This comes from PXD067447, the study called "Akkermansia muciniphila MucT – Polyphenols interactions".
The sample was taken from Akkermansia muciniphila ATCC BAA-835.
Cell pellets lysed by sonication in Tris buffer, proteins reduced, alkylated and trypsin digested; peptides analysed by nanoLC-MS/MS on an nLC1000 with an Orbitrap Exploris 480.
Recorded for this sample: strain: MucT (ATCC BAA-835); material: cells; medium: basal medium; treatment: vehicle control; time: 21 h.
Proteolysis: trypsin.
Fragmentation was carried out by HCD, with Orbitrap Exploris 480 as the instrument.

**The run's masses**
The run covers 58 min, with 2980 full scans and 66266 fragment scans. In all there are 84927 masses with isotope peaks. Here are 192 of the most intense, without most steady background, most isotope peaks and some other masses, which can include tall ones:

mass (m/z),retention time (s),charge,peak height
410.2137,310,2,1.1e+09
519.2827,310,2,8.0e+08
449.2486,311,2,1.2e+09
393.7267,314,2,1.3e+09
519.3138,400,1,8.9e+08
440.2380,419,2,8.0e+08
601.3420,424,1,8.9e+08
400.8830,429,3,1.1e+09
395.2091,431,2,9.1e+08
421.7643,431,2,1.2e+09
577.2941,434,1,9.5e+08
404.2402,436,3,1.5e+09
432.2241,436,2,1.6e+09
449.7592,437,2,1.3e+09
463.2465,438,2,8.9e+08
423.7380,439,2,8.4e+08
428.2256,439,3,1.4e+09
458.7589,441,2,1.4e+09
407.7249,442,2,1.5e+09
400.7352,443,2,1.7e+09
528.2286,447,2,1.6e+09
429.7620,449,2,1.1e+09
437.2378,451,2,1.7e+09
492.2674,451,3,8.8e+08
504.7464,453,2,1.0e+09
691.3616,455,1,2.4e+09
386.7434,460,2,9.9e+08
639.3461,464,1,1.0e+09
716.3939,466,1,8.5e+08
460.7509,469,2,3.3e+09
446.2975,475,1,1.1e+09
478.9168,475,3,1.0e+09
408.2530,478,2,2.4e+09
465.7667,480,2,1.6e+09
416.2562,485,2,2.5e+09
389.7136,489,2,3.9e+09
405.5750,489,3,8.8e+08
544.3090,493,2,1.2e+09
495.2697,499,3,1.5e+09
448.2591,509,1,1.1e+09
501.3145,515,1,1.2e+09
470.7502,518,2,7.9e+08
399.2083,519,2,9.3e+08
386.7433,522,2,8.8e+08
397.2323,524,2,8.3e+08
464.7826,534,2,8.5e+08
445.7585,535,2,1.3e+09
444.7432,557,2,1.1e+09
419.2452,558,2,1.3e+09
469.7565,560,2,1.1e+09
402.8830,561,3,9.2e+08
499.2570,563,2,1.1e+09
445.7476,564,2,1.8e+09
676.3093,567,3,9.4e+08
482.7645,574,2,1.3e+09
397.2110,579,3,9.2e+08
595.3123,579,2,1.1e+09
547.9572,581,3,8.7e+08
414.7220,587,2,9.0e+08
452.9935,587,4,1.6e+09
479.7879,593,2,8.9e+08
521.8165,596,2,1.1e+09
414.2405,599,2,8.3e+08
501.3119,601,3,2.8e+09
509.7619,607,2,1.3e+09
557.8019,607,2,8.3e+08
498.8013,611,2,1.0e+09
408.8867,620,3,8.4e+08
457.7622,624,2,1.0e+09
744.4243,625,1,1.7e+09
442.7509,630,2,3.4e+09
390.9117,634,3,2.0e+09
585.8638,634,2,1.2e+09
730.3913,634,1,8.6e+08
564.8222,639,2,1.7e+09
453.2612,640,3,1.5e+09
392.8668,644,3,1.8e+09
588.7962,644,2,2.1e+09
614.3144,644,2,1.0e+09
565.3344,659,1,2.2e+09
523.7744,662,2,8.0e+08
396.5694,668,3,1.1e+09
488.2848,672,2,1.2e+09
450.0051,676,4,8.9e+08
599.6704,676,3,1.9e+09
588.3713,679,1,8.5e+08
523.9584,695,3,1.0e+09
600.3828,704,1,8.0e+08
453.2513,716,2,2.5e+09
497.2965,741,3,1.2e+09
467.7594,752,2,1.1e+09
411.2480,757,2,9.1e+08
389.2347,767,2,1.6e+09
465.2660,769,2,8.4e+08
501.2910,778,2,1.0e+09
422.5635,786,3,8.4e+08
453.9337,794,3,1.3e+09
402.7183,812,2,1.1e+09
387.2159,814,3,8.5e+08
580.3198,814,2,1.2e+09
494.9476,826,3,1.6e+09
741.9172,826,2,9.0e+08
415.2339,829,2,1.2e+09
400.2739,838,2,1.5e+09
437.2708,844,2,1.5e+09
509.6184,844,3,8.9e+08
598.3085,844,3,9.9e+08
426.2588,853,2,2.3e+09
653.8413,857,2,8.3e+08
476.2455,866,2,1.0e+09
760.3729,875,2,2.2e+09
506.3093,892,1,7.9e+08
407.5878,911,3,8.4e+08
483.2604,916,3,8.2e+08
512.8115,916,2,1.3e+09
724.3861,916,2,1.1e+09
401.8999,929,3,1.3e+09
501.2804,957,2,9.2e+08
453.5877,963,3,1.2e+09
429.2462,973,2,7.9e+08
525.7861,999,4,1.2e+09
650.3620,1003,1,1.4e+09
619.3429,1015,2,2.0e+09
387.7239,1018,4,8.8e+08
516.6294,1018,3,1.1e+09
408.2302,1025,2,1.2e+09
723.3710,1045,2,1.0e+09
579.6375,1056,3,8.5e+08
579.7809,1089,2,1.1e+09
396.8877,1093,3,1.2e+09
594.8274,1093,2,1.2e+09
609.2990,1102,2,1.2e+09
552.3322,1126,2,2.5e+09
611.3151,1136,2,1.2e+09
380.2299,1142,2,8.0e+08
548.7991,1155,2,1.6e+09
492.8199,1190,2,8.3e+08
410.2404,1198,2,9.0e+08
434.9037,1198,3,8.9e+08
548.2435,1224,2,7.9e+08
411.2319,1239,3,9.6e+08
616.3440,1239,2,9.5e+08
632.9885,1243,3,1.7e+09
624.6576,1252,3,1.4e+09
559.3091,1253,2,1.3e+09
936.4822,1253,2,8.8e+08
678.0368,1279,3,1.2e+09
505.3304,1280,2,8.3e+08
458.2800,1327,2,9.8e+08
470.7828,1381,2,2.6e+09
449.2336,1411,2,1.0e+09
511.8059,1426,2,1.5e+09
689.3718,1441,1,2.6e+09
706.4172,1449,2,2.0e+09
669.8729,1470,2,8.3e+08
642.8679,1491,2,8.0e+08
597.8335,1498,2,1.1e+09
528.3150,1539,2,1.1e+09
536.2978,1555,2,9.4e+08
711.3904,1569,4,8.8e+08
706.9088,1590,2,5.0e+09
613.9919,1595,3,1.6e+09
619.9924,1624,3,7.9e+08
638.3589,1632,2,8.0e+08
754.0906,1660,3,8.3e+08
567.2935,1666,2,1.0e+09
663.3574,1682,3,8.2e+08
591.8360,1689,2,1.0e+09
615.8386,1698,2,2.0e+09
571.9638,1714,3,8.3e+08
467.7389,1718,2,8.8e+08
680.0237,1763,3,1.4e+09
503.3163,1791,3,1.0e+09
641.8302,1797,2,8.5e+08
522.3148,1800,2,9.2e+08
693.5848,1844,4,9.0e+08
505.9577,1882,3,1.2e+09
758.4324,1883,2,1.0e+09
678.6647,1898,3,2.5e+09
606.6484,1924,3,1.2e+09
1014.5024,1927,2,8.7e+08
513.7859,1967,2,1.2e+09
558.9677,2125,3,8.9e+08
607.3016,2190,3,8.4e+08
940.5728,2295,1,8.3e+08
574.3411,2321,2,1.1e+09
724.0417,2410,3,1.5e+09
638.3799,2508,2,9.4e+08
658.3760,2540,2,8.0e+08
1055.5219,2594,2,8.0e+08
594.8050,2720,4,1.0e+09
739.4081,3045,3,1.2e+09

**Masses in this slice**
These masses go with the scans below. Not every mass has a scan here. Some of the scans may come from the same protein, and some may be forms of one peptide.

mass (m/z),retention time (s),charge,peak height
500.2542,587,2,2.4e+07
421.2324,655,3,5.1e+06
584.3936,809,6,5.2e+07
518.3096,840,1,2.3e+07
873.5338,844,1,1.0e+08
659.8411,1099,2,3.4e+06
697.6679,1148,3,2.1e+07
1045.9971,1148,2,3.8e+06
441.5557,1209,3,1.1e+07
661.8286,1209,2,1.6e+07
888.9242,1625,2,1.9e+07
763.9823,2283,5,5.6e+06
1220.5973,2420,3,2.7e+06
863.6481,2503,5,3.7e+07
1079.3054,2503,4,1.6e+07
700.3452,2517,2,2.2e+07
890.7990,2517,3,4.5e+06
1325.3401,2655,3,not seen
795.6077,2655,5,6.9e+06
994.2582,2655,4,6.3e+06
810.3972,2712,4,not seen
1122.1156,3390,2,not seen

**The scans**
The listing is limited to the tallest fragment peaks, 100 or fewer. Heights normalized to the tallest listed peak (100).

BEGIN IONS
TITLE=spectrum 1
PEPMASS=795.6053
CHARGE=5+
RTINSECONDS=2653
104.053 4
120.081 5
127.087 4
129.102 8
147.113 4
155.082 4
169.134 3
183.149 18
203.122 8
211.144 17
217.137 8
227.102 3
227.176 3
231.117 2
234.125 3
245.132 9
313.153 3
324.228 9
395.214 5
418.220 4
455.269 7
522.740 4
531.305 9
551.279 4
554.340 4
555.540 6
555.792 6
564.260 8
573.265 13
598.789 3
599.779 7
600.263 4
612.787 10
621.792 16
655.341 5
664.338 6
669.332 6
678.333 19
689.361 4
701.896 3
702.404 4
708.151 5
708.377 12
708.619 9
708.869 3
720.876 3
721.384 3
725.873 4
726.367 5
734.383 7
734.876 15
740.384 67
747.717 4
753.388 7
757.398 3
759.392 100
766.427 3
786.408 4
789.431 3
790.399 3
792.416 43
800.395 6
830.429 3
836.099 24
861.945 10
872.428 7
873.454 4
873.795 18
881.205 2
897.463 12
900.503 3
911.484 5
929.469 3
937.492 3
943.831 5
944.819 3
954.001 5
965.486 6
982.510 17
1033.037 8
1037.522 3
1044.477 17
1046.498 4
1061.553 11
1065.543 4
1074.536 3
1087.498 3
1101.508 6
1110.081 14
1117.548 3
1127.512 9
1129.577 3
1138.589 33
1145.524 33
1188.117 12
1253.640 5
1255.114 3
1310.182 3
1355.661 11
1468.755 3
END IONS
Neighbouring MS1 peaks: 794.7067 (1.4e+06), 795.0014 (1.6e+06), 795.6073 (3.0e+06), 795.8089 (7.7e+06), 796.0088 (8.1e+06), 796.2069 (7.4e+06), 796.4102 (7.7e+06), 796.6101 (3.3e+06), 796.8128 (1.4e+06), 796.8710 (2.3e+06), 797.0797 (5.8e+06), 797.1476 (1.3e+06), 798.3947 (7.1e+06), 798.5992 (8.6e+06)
Hits:
#1 NFRLPEDGDTPIIMVGPGTGIAPFRAFWEERAASGAK (99%)
From: assimilatory sulfite reductase (NADPH) (Amuc_0631, B2UPJ1)
What each peak is: y22 3+ 759.39, y21 3+ 740.38, y23 3+ 792.42, b10 1145.52, y22 2+ 1138.59, y24 3+ 836.10, b12 2+ 678.33, internal LP-CO 183.15, y25 3+ 873.80, b9 1044.48, y18 2+ 982.51, internal LP 211.14, b11 2+ 621.79, b13 2+ 734.88, y21 2+ 1110.08, b10 2+ 573.27, y16 2+ 897.46, y23 2+ 1188.12, y20 2+ 1061.55, b12 1355.66, b11-H2O 2+ 612.79, y15 2+ 861.95, b10-H2O 1127.51, internal PII 324.23, internal IM 245.13, b4 531.31, internal IM-CO 217.14, internal MV-CO 203.12, b10-H2O 2+ 564.26, y19 2+ 1033.04, y1-H2O 129.10, b7 872.43, internal PIIM 455.27, b12-H2O 2+ 669.33, b14 2+ 800.40, b13-NH3 2+ 726.37, y24 2+ 1253.64, y17 2+ 954.00, y18 3+ 655.34, Imm-F 120.08, y27 3+ 943.83, y8 2+ 395.21, y26 3+ 911.48, internal GP 155.08, internal PIIMV 554.34, Imm-M 104.05, y1 147.11, internal GP-CO 127.09, b3 418.22, b9 2+ 522.74, b13-H2O 2+ 725.87, internal II 227.18, b6 757.40, internal GPGT 313.15, b13 1468.76, y8 789.43, y22-H2O 2+ 1129.58, internal PE 227.10, a2 234.13, y25 2+ 1310.18, internal MV 231.12

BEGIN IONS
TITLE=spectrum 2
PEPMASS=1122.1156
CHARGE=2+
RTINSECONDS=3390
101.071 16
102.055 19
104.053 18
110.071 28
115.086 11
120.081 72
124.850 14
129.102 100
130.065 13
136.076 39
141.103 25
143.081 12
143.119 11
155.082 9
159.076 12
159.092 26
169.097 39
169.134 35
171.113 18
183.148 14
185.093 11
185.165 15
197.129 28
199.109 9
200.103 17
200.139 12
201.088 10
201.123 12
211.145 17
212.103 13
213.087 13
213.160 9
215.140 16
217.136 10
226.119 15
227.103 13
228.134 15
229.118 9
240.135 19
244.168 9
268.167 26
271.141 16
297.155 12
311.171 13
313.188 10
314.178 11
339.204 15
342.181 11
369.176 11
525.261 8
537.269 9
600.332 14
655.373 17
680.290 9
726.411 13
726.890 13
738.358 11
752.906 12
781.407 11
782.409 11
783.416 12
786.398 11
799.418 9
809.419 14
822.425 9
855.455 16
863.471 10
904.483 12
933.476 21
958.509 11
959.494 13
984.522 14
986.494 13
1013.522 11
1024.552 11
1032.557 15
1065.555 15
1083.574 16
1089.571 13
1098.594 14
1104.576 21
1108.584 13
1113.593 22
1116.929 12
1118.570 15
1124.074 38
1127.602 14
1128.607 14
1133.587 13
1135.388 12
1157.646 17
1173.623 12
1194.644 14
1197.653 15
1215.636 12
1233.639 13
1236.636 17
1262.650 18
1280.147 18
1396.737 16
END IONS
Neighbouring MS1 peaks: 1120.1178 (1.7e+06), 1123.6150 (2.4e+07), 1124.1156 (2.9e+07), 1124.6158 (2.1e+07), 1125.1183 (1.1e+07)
Hits: not identified

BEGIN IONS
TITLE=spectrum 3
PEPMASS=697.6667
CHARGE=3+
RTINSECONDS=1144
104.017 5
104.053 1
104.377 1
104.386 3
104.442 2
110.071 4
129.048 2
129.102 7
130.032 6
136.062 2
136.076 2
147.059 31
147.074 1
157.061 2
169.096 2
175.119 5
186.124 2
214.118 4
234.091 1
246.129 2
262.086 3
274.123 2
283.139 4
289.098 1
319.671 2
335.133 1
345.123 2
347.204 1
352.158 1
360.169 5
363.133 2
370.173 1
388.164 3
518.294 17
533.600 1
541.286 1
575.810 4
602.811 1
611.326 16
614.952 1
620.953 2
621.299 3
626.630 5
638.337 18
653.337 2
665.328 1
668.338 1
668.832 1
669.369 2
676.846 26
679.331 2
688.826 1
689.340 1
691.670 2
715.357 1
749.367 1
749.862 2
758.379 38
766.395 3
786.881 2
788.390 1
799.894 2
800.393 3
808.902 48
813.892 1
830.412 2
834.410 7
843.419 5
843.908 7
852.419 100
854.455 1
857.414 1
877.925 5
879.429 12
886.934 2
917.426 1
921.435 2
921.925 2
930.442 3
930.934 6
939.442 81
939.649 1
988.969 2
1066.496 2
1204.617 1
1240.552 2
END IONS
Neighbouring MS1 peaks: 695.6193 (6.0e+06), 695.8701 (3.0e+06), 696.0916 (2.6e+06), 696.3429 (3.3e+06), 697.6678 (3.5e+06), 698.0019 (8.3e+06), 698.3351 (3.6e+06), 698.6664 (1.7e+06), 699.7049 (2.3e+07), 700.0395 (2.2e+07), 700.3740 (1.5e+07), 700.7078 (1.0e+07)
Hits:
#1 GGVC[+71.0371]STYMADRLQPGHTAR (90%)
From: assimilatory sulfite reductase (NADPH) (Amuc_0631, B2UPJ1)
What each peak is: y15 2+ 852.42, y16 2+ 939.44, y14 2+ 808.90, y13 2+ 758.38, y12 2+ 676.85, y6 638.34, y9 2+ 518.29, y11 2+ 611.33, y15-NH3 2+ 843.91, y16-NH3 2+ 930.93, y15-H2O 2+ 843.42, a4 360.17, y1 175.12, y16 3+ 626.63, b3 214.12, y10 2+ 575.81, internal QPG 283.14, Imm-H 110.07, b4 388.16, y14-NH3 2+ 800.39, y16-H2O 2+ 930.44, y7 766.40, internal C[+71.0371]S 262.09, y6 2+ 319.67, y14-H2O 2+ 799.89, internal VC[+71.0371]-CO 246.13, y17 2+ 988.97, y13-NH3 2+ 749.86, internal C[+71.0371]ST-H2O 345.12, a3 186.12, internal VC[+71.0371] 274.12, internal C[+71.0371]ST 363.13, p-H2O 3+ 691.67, Imm-Y 136.08, internal C[+71.0371]S-CO 234.09, y11-NH3 2+ 602.81, y7-NH3 749.37, y5 541.29, y3 347.20, y11-NH3 1204.62, y12-NH3 2+ 668.34, Imm-M 104.05

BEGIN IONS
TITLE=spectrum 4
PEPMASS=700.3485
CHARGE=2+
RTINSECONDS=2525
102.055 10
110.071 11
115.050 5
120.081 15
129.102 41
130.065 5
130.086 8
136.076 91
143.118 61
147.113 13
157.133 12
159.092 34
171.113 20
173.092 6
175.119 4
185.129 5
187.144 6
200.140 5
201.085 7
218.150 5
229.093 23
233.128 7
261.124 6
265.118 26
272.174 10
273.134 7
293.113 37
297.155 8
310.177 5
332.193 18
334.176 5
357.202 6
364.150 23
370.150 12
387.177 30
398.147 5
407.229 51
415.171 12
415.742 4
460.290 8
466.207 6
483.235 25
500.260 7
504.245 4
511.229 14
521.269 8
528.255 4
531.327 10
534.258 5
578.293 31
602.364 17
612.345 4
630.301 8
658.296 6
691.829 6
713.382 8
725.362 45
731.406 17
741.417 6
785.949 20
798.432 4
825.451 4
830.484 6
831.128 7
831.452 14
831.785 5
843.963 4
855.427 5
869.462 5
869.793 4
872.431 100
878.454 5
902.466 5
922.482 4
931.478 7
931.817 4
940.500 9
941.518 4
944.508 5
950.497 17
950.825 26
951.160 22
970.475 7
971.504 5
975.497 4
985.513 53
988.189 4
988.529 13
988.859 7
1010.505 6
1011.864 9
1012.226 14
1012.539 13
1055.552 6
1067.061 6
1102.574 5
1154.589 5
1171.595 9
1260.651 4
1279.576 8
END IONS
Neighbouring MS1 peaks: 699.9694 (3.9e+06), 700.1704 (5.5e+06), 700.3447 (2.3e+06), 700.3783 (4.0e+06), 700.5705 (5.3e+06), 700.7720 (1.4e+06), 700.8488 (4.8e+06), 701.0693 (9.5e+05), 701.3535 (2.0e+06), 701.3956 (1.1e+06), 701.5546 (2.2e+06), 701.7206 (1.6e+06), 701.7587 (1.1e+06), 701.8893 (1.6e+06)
Hits:
#1 GGNWLFFGNPYK (90%)
From: assimilatory sulfite reductase (NADPH) (Amuc_0631, B2UPJ1)
What each peak is: y7 872.43, Imm-Y 136.08, y8 985.51, y3 407.23, y6 725.36, y1-H2O 129.10, Imm-W 159.09, y5 578.29, a4 387.18, b3 229.09, Imm-F 120.08, b5-NH3 511.23, y1 147.11, b4 415.17, y9 1171.60, y4 521.27, y1-NH3 130.09, a5 500.26, internal PY-CO 233.13, b6-NH3 658.30, internal PY 261.12, p-NH3 2+ 691.83, internal FFGN 466.21, y2 310.18, b2 115.05, b4-NH3 398.15, y4-NH3 504.25, b5 528.26
Likely also present: AVYEALGWDVRQIDGHDIRAIESAVEAAKNAK, 5+, precursor 699.97. Ions: b2 171.11, y2 218.15, y3 332.19, b3 334.18, y4 460.29, y5 531.33, b5 534.26, y6 602.36, y7 731.41

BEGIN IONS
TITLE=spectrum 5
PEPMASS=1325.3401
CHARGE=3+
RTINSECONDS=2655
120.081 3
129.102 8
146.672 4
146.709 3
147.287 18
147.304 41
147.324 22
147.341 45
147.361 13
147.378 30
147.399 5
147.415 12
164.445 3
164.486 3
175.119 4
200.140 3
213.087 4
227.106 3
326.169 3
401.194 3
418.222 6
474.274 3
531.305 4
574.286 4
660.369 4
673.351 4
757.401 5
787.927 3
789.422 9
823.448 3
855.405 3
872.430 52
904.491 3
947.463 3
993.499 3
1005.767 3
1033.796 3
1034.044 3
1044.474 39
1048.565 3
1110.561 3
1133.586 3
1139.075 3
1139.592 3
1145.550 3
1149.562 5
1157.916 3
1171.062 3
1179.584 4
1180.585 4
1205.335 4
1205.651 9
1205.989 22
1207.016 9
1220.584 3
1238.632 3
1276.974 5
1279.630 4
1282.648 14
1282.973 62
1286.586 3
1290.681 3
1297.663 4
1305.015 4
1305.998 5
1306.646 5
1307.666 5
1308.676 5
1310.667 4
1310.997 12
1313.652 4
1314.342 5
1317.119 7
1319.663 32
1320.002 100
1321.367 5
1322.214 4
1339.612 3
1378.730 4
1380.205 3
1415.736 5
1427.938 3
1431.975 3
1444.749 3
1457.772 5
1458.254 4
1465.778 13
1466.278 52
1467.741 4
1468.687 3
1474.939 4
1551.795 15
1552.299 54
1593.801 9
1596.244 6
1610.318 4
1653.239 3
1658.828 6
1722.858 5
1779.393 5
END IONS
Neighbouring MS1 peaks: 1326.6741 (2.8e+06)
The same neutral mass as scan 1, in a different charge state and at about the same time. Shared peaks include scan 1's b3, b4, b6, b7, b9 and y8.
Hits:
#1 NFRLPEDGDTPIIMVGPGTGIAPFRAFWEERAASGAK (60%)
From: assimilatory sulfite reductase (NADPH) (Amuc_0631, B2UPJ1), if the peptide is right
What each peak is: p-NH3 3+ M+1 1320.00, b7 872.43, b9 1044.47, p-NH3 3+ 1319.66, y30 2+ 1551.80, y28 2+ 1465.78, y8 789.42, y1-H2O 129.10, b3 418.22, b6 757.40, y15 1722.86, b4 531.31, y2-H2O 200.14, Imm-F 120.08, b3-NH3 401.19, b7-NH3 855.41

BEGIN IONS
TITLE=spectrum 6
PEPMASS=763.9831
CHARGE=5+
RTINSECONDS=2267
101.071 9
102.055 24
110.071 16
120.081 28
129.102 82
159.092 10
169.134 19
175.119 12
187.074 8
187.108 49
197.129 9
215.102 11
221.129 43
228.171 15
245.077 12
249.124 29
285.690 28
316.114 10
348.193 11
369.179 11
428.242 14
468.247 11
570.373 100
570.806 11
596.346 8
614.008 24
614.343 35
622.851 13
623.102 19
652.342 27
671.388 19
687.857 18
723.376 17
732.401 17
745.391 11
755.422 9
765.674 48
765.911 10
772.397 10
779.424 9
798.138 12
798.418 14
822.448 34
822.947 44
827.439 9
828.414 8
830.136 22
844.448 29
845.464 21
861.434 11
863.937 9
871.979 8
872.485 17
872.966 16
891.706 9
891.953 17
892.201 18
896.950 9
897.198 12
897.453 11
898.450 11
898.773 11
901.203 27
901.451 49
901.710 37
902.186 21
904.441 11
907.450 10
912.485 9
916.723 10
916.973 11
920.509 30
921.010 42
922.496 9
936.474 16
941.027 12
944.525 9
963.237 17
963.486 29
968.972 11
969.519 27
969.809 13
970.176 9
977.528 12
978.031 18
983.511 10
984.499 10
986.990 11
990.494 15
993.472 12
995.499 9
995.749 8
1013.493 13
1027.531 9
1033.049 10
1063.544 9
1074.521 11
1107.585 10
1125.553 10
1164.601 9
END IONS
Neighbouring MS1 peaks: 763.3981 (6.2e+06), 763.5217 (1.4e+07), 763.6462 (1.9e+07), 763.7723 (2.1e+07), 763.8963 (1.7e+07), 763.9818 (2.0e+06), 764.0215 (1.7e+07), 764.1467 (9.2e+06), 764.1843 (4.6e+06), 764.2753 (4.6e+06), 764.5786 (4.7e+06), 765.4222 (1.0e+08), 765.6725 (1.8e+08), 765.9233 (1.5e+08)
Hits:
#1 DVDNALHEVIQTWGHKTPEEAAAYVADMKQHRR (90%)
From: assimilatory sulfite reductase (NADPH) (Amuc_0631, B2UPJ1)
What each peak is: a2 187.11, y10 2+ 652.34, Imm-E 102.06, y11 2+ 687.86, y12 2+ 723.38, Imm-H 110.07, y16 2+ 936.47, y6 2+ 428.24, b9 993.47, y1 175.12, y17 2+ 986.99, y9 2+ 570.81, b2 215.10, y22 3+ 861.43, Imm-W 159.09, y27 3+ 1063.54, Imm-Q 101.07, y4 596.35

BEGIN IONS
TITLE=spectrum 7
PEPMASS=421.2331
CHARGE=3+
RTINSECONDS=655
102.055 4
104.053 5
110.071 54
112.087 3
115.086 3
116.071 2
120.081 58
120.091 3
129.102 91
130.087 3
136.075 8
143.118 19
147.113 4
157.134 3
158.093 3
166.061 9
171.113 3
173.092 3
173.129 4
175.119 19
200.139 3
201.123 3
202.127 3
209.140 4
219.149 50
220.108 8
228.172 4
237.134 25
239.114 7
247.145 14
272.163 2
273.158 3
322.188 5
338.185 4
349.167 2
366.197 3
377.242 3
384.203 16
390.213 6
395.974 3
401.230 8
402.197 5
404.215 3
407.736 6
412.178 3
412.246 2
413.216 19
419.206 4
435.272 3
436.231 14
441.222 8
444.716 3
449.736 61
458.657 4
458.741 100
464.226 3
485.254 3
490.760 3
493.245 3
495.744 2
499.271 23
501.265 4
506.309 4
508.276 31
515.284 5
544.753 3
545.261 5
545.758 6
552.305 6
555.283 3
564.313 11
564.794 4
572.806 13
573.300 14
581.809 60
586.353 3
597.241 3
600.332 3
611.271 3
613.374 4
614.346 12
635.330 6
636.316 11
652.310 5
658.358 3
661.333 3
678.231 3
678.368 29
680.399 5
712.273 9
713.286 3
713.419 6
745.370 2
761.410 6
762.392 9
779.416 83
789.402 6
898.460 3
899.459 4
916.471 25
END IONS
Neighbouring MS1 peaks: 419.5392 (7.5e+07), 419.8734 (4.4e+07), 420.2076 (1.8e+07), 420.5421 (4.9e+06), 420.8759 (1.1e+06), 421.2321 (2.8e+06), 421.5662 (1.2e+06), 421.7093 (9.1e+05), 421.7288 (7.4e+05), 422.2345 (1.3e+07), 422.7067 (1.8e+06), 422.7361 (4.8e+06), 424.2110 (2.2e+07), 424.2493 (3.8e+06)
Hits:
#1 VFVHTNKNFR (99%)
From: assimilatory sulfite reductase (NADPH) (Amuc_0631, B2UPJ1)
What each peak is: y7 2+ 458.74, y6 779.42, y7-H2O 2+ 449.74, y9 2+ 581.81, Imm-F 120.08, Imm-H 110.07, a2 219.15, y8 2+ 508.28, y5 678.37, y7 916.47, internal VH 237.13, y8-H2O 2+ 499.27, y1 175.12, internal FVH 384.20, y9-NH3 2+ 573.30, y3 436.23, b2 247.15, y9-H2O 2+ 572.81, y6-NH3 762.39, internal HT 239.11, y6 2+ 390.21, y6-H2O 761.41, y2 322.19, y3-NH3 419.21, internal VH-CO 209.14, internal FVHT 485.25, y7-H2O 898.46, y1-NH3 158.09, Imm-R-NH3 112.09

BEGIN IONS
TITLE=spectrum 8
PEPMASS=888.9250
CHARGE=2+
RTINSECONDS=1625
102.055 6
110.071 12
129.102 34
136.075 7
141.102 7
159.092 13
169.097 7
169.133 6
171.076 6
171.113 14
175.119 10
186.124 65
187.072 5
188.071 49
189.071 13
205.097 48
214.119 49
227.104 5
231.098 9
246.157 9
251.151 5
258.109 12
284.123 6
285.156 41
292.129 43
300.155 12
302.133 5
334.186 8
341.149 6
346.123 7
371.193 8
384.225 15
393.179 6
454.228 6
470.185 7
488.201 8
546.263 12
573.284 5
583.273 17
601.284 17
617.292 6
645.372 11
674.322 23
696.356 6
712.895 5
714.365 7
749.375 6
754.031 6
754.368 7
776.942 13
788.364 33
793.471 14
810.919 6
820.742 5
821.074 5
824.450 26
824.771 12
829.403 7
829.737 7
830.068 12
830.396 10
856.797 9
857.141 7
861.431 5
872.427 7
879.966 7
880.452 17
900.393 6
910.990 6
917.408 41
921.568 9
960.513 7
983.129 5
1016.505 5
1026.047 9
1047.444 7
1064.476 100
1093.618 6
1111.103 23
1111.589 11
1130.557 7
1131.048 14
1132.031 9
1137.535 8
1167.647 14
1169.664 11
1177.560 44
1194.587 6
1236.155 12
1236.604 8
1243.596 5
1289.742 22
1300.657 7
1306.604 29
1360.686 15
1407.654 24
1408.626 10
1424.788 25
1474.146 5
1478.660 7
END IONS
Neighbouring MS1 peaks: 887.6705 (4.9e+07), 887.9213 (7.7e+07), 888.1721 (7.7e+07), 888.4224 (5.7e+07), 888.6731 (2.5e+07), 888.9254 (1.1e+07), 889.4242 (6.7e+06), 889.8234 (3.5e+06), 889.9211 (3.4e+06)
Hits: no peptide assigned

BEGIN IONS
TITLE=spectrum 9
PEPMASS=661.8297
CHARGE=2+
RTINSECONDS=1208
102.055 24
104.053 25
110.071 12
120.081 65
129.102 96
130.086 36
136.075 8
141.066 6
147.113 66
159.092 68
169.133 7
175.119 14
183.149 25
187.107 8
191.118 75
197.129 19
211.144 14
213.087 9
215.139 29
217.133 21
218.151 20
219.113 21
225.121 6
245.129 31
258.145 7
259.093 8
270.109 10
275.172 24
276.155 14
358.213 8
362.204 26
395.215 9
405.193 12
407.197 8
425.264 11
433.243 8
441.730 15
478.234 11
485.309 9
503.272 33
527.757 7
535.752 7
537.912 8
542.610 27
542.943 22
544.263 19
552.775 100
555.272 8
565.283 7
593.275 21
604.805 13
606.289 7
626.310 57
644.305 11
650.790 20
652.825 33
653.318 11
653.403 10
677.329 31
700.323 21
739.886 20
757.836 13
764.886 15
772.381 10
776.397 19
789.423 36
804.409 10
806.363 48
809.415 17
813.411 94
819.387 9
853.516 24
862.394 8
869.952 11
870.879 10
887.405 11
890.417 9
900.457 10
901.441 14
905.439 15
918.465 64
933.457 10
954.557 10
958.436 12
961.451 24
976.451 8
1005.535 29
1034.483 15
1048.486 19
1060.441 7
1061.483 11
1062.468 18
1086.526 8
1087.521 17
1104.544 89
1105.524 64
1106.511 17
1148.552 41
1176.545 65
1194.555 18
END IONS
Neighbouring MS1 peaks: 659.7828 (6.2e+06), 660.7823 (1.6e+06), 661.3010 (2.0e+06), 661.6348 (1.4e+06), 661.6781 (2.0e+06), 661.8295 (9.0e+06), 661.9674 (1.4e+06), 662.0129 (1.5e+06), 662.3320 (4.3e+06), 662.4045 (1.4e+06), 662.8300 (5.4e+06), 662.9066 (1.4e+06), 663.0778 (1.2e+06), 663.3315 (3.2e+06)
Relative to scan 1, the neutral mass is about 2651.35 Da lighter. Shared peaks include that scan's y1, y8 and y8 2+.
Hits:
#1 AFWEERAASGAK (99%)
From: assimilatory sulfite reductase (NADPH) (Amuc_0631, B2UPJ1)
What each peak is: y10 2+ 552.78, y1-H2O 129.10, y10 1104.54, a2 191.12, Imm-W 159.09, y1 147.11, Imm-F 120.08, b11 1176.55, y9 918.47, y11 2+ 626.31, a11 1148.55, y1-NH3 130.09, y8 789.42, p-H2O 2+ 652.83, y4 362.20, Imm-E 102.06, b8 961.45, y3 275.17, b2 219.11, y2 218.15, b9 1048.49, y10-NH3 2+ 544.26, y10-NH3 1087.52, y9-NH3 901.44, b3 405.19, p-NH3 2+ 653.32, a8 933.46, y9-H2O 900.46, b6 819.39, y8 2+ 395.22, b7 890.42, y10-H2O 1086.53, internal EE 259.09, y5 433.24, y3-NH3 258.15
Likely also present: ASEEEVAQAMEK, 2+, precursor 661.30. Ions: y2 276.16, y3 407.20, y4 478.23, y5 606.29, y6 677.33, y7 776.40, y8 905.44, y9 1034.48

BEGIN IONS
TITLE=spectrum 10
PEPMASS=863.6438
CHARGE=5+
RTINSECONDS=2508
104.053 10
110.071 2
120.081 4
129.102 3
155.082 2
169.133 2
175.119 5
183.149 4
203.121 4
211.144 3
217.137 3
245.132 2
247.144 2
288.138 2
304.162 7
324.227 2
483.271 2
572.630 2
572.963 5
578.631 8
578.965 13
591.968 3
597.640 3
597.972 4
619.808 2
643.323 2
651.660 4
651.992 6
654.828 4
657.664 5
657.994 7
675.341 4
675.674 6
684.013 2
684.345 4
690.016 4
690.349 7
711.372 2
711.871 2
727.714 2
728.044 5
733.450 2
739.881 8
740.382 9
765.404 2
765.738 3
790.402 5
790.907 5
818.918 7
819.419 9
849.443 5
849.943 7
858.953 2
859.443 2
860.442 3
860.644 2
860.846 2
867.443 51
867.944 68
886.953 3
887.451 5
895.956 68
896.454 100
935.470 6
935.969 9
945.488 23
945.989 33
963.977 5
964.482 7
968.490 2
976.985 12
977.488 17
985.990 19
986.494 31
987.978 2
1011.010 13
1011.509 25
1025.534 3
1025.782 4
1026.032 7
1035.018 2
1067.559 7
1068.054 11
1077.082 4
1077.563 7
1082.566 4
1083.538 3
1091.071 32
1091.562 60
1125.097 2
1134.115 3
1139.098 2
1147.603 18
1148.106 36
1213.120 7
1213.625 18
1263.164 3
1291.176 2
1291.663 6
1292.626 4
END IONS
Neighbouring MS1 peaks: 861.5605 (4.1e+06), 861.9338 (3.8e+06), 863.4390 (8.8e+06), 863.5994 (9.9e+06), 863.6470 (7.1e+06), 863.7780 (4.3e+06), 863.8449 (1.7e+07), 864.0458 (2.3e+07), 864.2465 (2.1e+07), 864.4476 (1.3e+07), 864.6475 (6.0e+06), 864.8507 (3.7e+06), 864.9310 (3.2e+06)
Hits:
#1 VFVHTNKNFRLPEDGDTPIIMVGPGTGIAPFRAFWEER (90%)
From: assimilatory sulfite reductase (NADPH) (Amuc_0631, B2UPJ1)
What each peak is: y16 2+ M+1 896.45, y16 2+ 895.96, y15 2+ M+1 867.94, y15 2+ 867.44, b20 2+ M+1 1148.11, y17 2+ M+1 945.99, b19 2+ 1091.07, b17 2+ M+1 986.49, y18 2+ M+1 1011.51, y17 2+ 945.49, b17 2+ 985.99, b20 2+ 1147.60, b21 2+ M+1 1213.63, b17-NH3 2+ 977.49, y15 3+ M+1 578.97, y18 2+ 1011.01, b17-H2O 2+ 976.99, y19 2+ M+1 1068.05, Imm-M 104.05, y14 2+ M+1 819.42, b16 2+ M+1 935.97, y12 2+ M+1 740.38, y12 2+ 739.88, y15 3+ 578.63, b18 3+ M+1 690.35, y2 304.16, y14 2+ 818.92, b21 2+ 1213.12, b17 3+ M+1 657.99, b14 2+ M+1 849.94, y19 2+ 1067.56, b16 2+ 935.47, y16-H2O 2+ M+1 887.45, y13 2+ M+1 790.91, b17 3+ 657.66, b14 2+ 849.44, y13 2+ 790.40, b19 3+ M+1 728.04, y1 175.12, b18 3+ 690.02, y16 3+ M+1 597.97, Imm-F 120.08, y10 2+ 654.83, b20 3+ M+1 765.74, y16 3+ 597.64, y16-H2O 2+ 886.95, b20-NH3 2+ 1139.10, b4 483.27, internal PII 324.23, Imm-H 110.07, b19 3+ 727.71, b23 2+ 1291.18, y11 2+ M+1 711.87, internal MVG 288.14, b2 247.14, b20 3+ 765.40, y11 2+ 711.37

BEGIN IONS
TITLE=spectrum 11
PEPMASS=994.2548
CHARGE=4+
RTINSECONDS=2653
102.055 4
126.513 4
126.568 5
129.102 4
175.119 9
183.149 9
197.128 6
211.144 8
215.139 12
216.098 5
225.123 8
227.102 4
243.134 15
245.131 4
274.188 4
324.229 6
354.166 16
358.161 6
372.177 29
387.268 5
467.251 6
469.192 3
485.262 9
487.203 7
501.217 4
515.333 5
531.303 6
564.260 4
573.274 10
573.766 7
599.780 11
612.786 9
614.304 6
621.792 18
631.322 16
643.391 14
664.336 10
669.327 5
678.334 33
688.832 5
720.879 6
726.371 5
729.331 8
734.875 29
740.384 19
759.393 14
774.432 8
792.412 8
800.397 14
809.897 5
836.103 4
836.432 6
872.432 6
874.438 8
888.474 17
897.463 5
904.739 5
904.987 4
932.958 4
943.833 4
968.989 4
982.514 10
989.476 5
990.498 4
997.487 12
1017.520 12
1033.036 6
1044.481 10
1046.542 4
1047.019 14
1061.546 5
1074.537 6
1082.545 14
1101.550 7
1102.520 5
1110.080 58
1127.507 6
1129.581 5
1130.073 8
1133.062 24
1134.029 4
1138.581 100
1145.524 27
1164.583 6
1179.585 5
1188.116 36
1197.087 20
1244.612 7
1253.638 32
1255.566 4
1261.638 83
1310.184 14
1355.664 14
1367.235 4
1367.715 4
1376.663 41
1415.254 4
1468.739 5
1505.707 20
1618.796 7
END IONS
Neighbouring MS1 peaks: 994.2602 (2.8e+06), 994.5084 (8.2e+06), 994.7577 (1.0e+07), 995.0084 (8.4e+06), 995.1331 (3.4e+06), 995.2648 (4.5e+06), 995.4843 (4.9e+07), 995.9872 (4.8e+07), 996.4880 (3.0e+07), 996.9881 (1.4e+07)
The same neutral mass as scan 1, at another charge and at about the same time. The peaks in common include scan 1's y22 2+, y22 3+, y23 2+, y23 3+, y24 2+, y24 3+, y25 2+ and y27 3+.
Hits:
#1 NFRLPEDGDTPIIMVGPGTGIAPFRAFWEERAASGAK (90%)
From: assimilatory sulfite reductase (NADPH) (Amuc_0631, B2UPJ1)
What each peak is: y22 2+ 1138.58, y21 2+ 1110.08, y23 2+ 1188.12, b12 2+ 678.33, y24 2+ 1253.64, b13 2+ 734.88, b10 1145.52, y21 3+ 740.38, b11 2+ 621.79, y22 3+ 759.39, y25 2+ 1310.18, b14 2+ 800.40, b12 1355.66, b21-NH3 2+ 1082.55, b19-NH3 2+ 997.49, y18 2+ 982.51, b10 2+ 573.27, b9 1044.48, b11-H2O 2+ 612.79, internal LP-CO 183.15, internal LP 211.14, y23 3+ 792.41, y22-NH3 2+ 1130.07, y21-NH3 2+ 1101.55, internal PII 324.23, b10-H2O 1127.51, b4 531.30, b7 872.43, y24 3+ M+1 836.43, y19 2+ 1033.04, y16 2+ 897.46, b13-NH3 2+ 726.37, b13 1468.74, internal GTG 216.10, b12-H2O 2+ 669.33, y20 2+ 1061.55, y22-H2O 2+ 1129.58, b10-H2O 2+ 564.26, y27 2+ 1415.25, y1-H2O 129.10, internal PE 227.10, y27 3+ 943.83, Imm-E 102.06, internal IM 245.13, y24 3+ 836.10

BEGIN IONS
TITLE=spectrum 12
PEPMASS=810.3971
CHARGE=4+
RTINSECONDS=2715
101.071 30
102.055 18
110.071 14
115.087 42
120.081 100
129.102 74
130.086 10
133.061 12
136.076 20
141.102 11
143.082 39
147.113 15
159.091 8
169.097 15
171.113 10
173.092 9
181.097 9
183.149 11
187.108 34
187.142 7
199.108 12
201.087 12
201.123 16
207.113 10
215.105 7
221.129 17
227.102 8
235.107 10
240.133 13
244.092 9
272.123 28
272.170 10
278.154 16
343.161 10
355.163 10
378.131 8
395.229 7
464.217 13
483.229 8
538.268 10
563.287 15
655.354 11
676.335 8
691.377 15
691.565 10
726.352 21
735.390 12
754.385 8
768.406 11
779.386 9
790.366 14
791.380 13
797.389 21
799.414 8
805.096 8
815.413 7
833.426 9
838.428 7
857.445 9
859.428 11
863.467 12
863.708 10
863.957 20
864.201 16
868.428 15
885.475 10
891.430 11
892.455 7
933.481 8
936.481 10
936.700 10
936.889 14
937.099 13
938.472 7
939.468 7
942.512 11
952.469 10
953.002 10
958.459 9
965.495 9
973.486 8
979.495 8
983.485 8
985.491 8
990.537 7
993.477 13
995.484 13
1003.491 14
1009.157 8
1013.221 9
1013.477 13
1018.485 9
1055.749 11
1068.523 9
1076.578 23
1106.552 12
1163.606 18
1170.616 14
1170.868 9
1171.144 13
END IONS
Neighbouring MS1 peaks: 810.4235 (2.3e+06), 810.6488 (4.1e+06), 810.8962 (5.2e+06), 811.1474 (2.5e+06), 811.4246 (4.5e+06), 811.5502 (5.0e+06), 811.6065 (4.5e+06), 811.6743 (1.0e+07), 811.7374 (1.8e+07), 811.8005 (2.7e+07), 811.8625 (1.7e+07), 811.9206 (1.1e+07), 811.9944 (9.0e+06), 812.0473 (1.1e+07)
Hits:
#1 DVDNALHEVIQTWGHKTPEEAAAYVADMK (99%)
From: assimilatory sulfite reductase (NADPH) (Amuc_0631, B2UPJ1)
What each peak is: y1-H2O 129.10, a2 187.11, Imm-Q 101.07, internal EAA 272.12, y7 797.39, y6 726.35, Imm-Y 136.08, Imm-E 102.06, y2 278.15, y5 563.29, y1 147.11, y8 868.43, Imm-H 110.07, b9 993.48, y4 464.22, b10 1106.55, y16 2+ 859.43, y6-NH3 2+ 355.16, y1-NH3 130.09, internal EAAA 343.16, y17 2+ 952.47, y7-H2O 779.39, y10 1068.52, Imm-W 159.09, y9 939.47, b2 215.11

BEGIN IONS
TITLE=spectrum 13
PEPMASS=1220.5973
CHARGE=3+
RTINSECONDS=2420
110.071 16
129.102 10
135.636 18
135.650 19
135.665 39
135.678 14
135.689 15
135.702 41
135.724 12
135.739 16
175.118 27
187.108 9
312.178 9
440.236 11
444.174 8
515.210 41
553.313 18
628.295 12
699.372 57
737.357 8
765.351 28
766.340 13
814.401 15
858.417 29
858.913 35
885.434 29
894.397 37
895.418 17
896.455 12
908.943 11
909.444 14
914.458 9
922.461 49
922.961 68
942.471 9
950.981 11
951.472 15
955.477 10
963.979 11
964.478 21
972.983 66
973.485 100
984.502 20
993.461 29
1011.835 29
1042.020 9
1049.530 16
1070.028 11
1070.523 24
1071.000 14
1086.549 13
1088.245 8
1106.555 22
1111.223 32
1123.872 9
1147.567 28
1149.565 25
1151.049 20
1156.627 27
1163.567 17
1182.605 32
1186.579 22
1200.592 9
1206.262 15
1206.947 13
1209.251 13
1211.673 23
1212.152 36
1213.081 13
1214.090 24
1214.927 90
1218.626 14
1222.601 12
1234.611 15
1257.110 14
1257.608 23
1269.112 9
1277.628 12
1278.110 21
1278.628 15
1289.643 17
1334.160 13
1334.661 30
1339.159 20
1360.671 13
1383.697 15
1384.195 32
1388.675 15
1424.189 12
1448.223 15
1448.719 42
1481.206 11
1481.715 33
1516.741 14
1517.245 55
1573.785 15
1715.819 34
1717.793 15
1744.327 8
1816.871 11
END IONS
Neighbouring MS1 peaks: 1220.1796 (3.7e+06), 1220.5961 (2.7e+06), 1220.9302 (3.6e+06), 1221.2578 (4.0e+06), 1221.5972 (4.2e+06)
Compared with scan 6, this peptide measures about 156.11 Da lighter. Recurring here: that scan's b9 and y1. Shifted by that mass, divided by the ion's charge: that scan's y4 to 440.24 (y3 here), y17 2+ to 908.94 (y16 2+ here).
Hits:
#1 DVDNALHEVIQTWGHKTPEEAAAYVADMKQHR (99%)
From: assimilatory sulfite reductase (NADPH) (Amuc_0631, B2UPJ1)
What each peak is: b17 2+ M+1 973.49, p-NH3 3+ 1214.93, b16 2+ M+1 922.96, b17 2+ 972.98, y5 699.37, b16 2+ 922.46, y25 2+ M+1 1448.72, b5 515.21, b8 894.40, b15 2+ M+1 858.91, b15 1715.82, b27 2+ M+1 1481.72, y24 2+ M+1 1384.20, y23 2+ M+1 1334.66, y7 885.43, b9 993.46, b15 2+ 858.42, b7 765.35, y9 1147.57, y1 175.12, y19 2+ M+1 1070.52, b23 2+ M+1 1257.61, b10 1106.56, b17-NH3 2+ 964.48, y8 984.50, y11 1289.64, Imm-H 110.07, b11 1234.61, y6 814.40, y25 2+ 1448.22, y24 2+ 1383.70, b23 2+ 1257.11, y16 2+ M+1 909.44, y26 2+ 1516.74, y23 2+ 1334.16, b22-NH3 2+ 1213.08, y12 1360.67, b6 628.30, y22 2+ 1277.63, y19 2+ 1070.03, b27 2+ 1481.21, y16 1816.87, b17-H2O 2+ 963.98, y16 2+ 908.94, y3 440.24, a2 187.11, y10-H2O 1200.59, y22-NH3 2+ 1269.11, y2 312.18, a7 737.36, b4 444.17

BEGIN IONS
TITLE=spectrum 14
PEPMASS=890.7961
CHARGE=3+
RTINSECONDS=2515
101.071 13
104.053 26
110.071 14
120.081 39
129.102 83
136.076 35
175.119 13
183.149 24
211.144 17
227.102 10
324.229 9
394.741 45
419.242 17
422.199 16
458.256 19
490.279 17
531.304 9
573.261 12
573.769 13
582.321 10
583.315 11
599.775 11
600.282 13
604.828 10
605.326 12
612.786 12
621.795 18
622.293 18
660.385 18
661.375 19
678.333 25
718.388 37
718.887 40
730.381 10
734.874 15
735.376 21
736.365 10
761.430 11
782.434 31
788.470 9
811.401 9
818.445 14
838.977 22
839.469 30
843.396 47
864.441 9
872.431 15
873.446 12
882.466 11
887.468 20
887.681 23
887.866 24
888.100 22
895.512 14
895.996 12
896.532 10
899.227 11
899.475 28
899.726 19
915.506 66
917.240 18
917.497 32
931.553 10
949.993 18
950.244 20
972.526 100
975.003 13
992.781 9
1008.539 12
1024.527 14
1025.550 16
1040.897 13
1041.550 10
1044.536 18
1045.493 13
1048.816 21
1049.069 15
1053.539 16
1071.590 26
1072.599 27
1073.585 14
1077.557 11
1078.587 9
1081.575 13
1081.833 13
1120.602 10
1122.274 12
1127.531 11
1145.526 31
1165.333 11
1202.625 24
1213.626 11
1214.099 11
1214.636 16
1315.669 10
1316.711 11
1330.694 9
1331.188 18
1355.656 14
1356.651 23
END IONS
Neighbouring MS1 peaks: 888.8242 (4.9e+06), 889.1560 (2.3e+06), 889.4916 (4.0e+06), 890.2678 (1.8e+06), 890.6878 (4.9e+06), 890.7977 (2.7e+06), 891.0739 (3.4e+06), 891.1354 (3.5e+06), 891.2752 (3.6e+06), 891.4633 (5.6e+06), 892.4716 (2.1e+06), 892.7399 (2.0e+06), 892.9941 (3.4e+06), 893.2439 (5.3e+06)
Relative to scan 11, this peptide measures about 1303.62 Da lighter. Shared peaks include that scan's b4, b7, b10, b10 2+, b11 2+, b12, b12 2+ and b13 2+. Moved by the same mass, divided by the ion's charge: that scan's y21 2+ to 458.26 (y9 2+ here).
Hits:
#1 NFRLPEDGDTPIIMVGPGTGIAPFR (99%)
From: assimilatory sulfite reductase (NADPH) (Amuc_0631, B2UPJ1)
What each peak is: y10 972.53, y9 915.51, Imm-F 120.08, b10 1145.53, y11 M+1 1072.60, y11 1071.59, Imm-M 104.05, b12 2+ 678.33, y12 1202.63, b12 M+1 1356.65, b13 2+ M+1 735.38, y9 2+ 458.26, y6 660.39, b11 2+ M+1 622.29, b11 2+ 621.80, y4 490.28, y3 419.24, b13 2+ 734.87, b7 872.43, b12 1355.66, y8 818.45, y1 175.12, b11-H2O 2+ 612.79, b10 2+ 573.26, y7 761.43, b10-H2O 1127.53, internal PII 324.23, b4 531.30

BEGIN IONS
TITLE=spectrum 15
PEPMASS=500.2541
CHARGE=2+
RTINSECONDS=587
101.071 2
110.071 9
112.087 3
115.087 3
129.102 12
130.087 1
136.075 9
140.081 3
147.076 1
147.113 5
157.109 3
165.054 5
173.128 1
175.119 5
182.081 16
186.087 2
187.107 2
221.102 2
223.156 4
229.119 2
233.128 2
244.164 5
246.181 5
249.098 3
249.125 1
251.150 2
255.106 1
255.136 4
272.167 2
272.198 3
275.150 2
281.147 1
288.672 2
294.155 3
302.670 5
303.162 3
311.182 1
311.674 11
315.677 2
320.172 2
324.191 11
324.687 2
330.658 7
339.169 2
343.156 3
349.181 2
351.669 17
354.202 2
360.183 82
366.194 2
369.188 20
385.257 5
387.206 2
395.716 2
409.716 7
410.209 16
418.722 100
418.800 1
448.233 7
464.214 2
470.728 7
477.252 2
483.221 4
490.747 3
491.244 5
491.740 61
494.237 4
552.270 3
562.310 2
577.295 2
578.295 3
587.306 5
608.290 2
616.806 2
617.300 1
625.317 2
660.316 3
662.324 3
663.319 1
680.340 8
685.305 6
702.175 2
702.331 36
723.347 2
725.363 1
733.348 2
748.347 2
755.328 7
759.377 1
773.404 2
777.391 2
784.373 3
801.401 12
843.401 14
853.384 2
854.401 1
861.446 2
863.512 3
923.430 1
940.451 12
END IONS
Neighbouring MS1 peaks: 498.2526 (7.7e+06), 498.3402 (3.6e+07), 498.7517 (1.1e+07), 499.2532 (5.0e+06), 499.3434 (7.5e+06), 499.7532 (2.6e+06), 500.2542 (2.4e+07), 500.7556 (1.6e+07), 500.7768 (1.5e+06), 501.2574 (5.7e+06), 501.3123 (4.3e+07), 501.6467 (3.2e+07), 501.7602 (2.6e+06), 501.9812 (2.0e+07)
Hits:
#1 RYQRDVY (99%)
From: assimilatory sulfite reductase (NADPH) (Amuc_0631, B2UPJ1)
What each peak is: b5 2+ 360.18, p-NH3 2+ 491.74, b5-NH3 702.33, b5-NH3 2+ 351.67, y1 182.08, y6 843.40, b6-NH3 801.40, Imm-Y 136.08, y5 680.34, b6 2+ 409.72, b3 448.23, p-H2O 2+ 491.24, b4 2+ 302.67, b4-NH3 587.31, Imm-R-NH3 112.09, y4 552.27, b4-NH3 2+ 294.16, y5-H2O 662.32, b2 320.17, Imm-Q 101.07, y5-NH3 663.32, y2 281.15

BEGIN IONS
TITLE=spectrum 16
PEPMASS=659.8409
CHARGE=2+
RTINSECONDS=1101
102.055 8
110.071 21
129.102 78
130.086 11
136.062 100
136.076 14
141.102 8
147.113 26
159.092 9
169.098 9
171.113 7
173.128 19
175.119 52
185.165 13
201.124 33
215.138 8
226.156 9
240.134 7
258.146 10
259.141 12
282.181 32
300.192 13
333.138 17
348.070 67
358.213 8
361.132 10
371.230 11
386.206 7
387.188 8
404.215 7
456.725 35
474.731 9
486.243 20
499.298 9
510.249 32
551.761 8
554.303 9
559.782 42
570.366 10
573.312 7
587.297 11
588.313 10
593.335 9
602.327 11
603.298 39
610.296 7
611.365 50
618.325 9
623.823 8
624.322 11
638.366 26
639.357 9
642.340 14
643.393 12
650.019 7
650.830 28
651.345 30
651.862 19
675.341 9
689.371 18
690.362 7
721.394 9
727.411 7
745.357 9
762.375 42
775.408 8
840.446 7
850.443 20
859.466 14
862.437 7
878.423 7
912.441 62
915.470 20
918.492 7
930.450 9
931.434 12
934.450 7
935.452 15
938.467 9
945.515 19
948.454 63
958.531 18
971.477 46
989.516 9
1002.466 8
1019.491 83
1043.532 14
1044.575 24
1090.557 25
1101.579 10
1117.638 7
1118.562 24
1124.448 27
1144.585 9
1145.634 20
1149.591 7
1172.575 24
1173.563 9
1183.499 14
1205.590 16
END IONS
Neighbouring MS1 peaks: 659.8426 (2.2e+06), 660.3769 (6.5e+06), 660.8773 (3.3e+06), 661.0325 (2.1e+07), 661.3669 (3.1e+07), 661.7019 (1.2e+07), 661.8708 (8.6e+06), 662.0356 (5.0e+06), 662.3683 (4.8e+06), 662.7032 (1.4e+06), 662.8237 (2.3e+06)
Hits:
#1 LSVAWSRDQEK (99%)
From: assimilatory sulfite reductase (NADPH) (Amuc_0631, B2UPJ1)
What each peak is: y8 1019.49, y1-H2O 129.10, y7 948.45, y9 2+ 559.78, y6 762.38, y10 2+ 603.30, b2 201.12, b3-H2O 282.18, y8 2+ 510.25, p-H2O 2+ 650.83, y1 147.11, y9 1118.56, b10 1172.58, b8 915.47, a2 173.13, y10 1205.59, b9 1043.53, b3 300.19, y7-NH3 931.43, b4 371.23, y1-NH3 130.09, y2-H2O 258.15, Imm-W 159.09, y5 675.34, y7 2+ 474.73, y7-H2O 930.45, y8-NH3 1002.47, y3-NH3 387.19, Imm-E 102.06, y3 404.22, y3-H2O 386.21
Likely also present: VLTREQFAVTR, 2+, precursor 660.38. Ions: y1 175.12, b6 727.41, y7 850.44, b8 945.52, b10 1145.63

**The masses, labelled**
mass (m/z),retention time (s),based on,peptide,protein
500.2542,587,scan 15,RYQRDVY,assimilatory sulfite reductase (NADPH) (B2UPJ1)
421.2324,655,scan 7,VFVHTNKNFR,assimilatory sulfite reductase (NADPH) (B2UPJ1)
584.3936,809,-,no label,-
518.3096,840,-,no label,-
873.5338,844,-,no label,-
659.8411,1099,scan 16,LSVAWSRDQEK,assimilatory sulfite reductase (NADPH) (B2UPJ1)
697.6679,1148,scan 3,GGVC[+71.0371]STYMADRLQPGHTAR,assimilatory sulfite reductase (NADPH) (B2UPJ1)
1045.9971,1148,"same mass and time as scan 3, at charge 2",GGVC[+71.0371]STYMADRLQPGHTAR,assimilatory sulfite reductase (NADPH) (B2UPJ1)
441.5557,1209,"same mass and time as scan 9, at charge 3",AFWEERAASGAK,assimilatory sulfite reductase (NADPH) (B2UPJ1)
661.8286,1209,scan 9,AFWEERAASGAK,assimilatory sulfite reductase (NADPH) (B2UPJ1)
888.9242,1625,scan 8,no label,-
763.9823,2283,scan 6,DVDNALHEVIQTWGHKTPEEAAAYVADMKQHRR,assimilatory sulfite reductase (NADPH) (B2UPJ1)
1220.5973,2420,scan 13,DVDNALHEVIQTWGHKTPEEAAAYVADMKQHR,assimilatory sulfite reductase (NADPH) (B2UPJ1)
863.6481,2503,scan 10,VFVHTNKNFRLPEDGDTPIIMVGPGTGIAPFRAFWEER,assimilatory sulfite reductase (NADPH) (B2UPJ1)
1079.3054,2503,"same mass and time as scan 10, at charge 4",VFVHTNKNFRLPEDGDTPIIMVGPGTGIAPFRAFWEER,assimilatory sulfite reductase (NADPH) (B2UPJ1)
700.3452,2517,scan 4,GGNWLFFGNPYK,assimilatory sulfite reductase (NADPH) (B2UPJ1)
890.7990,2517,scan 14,NFRLPEDGDTPIIMVGPGTGIAPFR,assimilatory sulfite reductase (NADPH) (B2UPJ1)
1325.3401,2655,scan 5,NFRLPEDGDTPIIMVGPGTGIAPFRAFWEERAASGAK (uncertain),"assimilatory sulfite reductase (NADPH) (B2UPJ1), if the peptide is right"
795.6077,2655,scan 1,NFRLPEDGDTPIIMVGPGTGIAPFRAFWEERAASGAK,assimilatory sulfite reductase (NADPH) (B2UPJ1)
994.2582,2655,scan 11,NFRLPEDGDTPIIMVGPGTGIAPFRAFWEERAASGAK,assimilatory sulfite reductase (NADPH) (B2UPJ1)
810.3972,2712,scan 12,DVDNALHEVIQTWGHKTPEEAAAYVADMK,assimilatory sulfite reductase (NADPH) (B2UPJ1)
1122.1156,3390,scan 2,no label,-

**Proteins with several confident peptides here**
- Scans 1, 3, 4, 6, 7, 9, 10, 11, 12, 13, 14, 15 and 16: 12 peptides of assimilatory sulfite reductase (NADPH) (Amuc_0631, B2UPJ1). These scans cover residues 196-270, 291-301 and 338-376 of its 376 residues. Scan 5 may belong here too.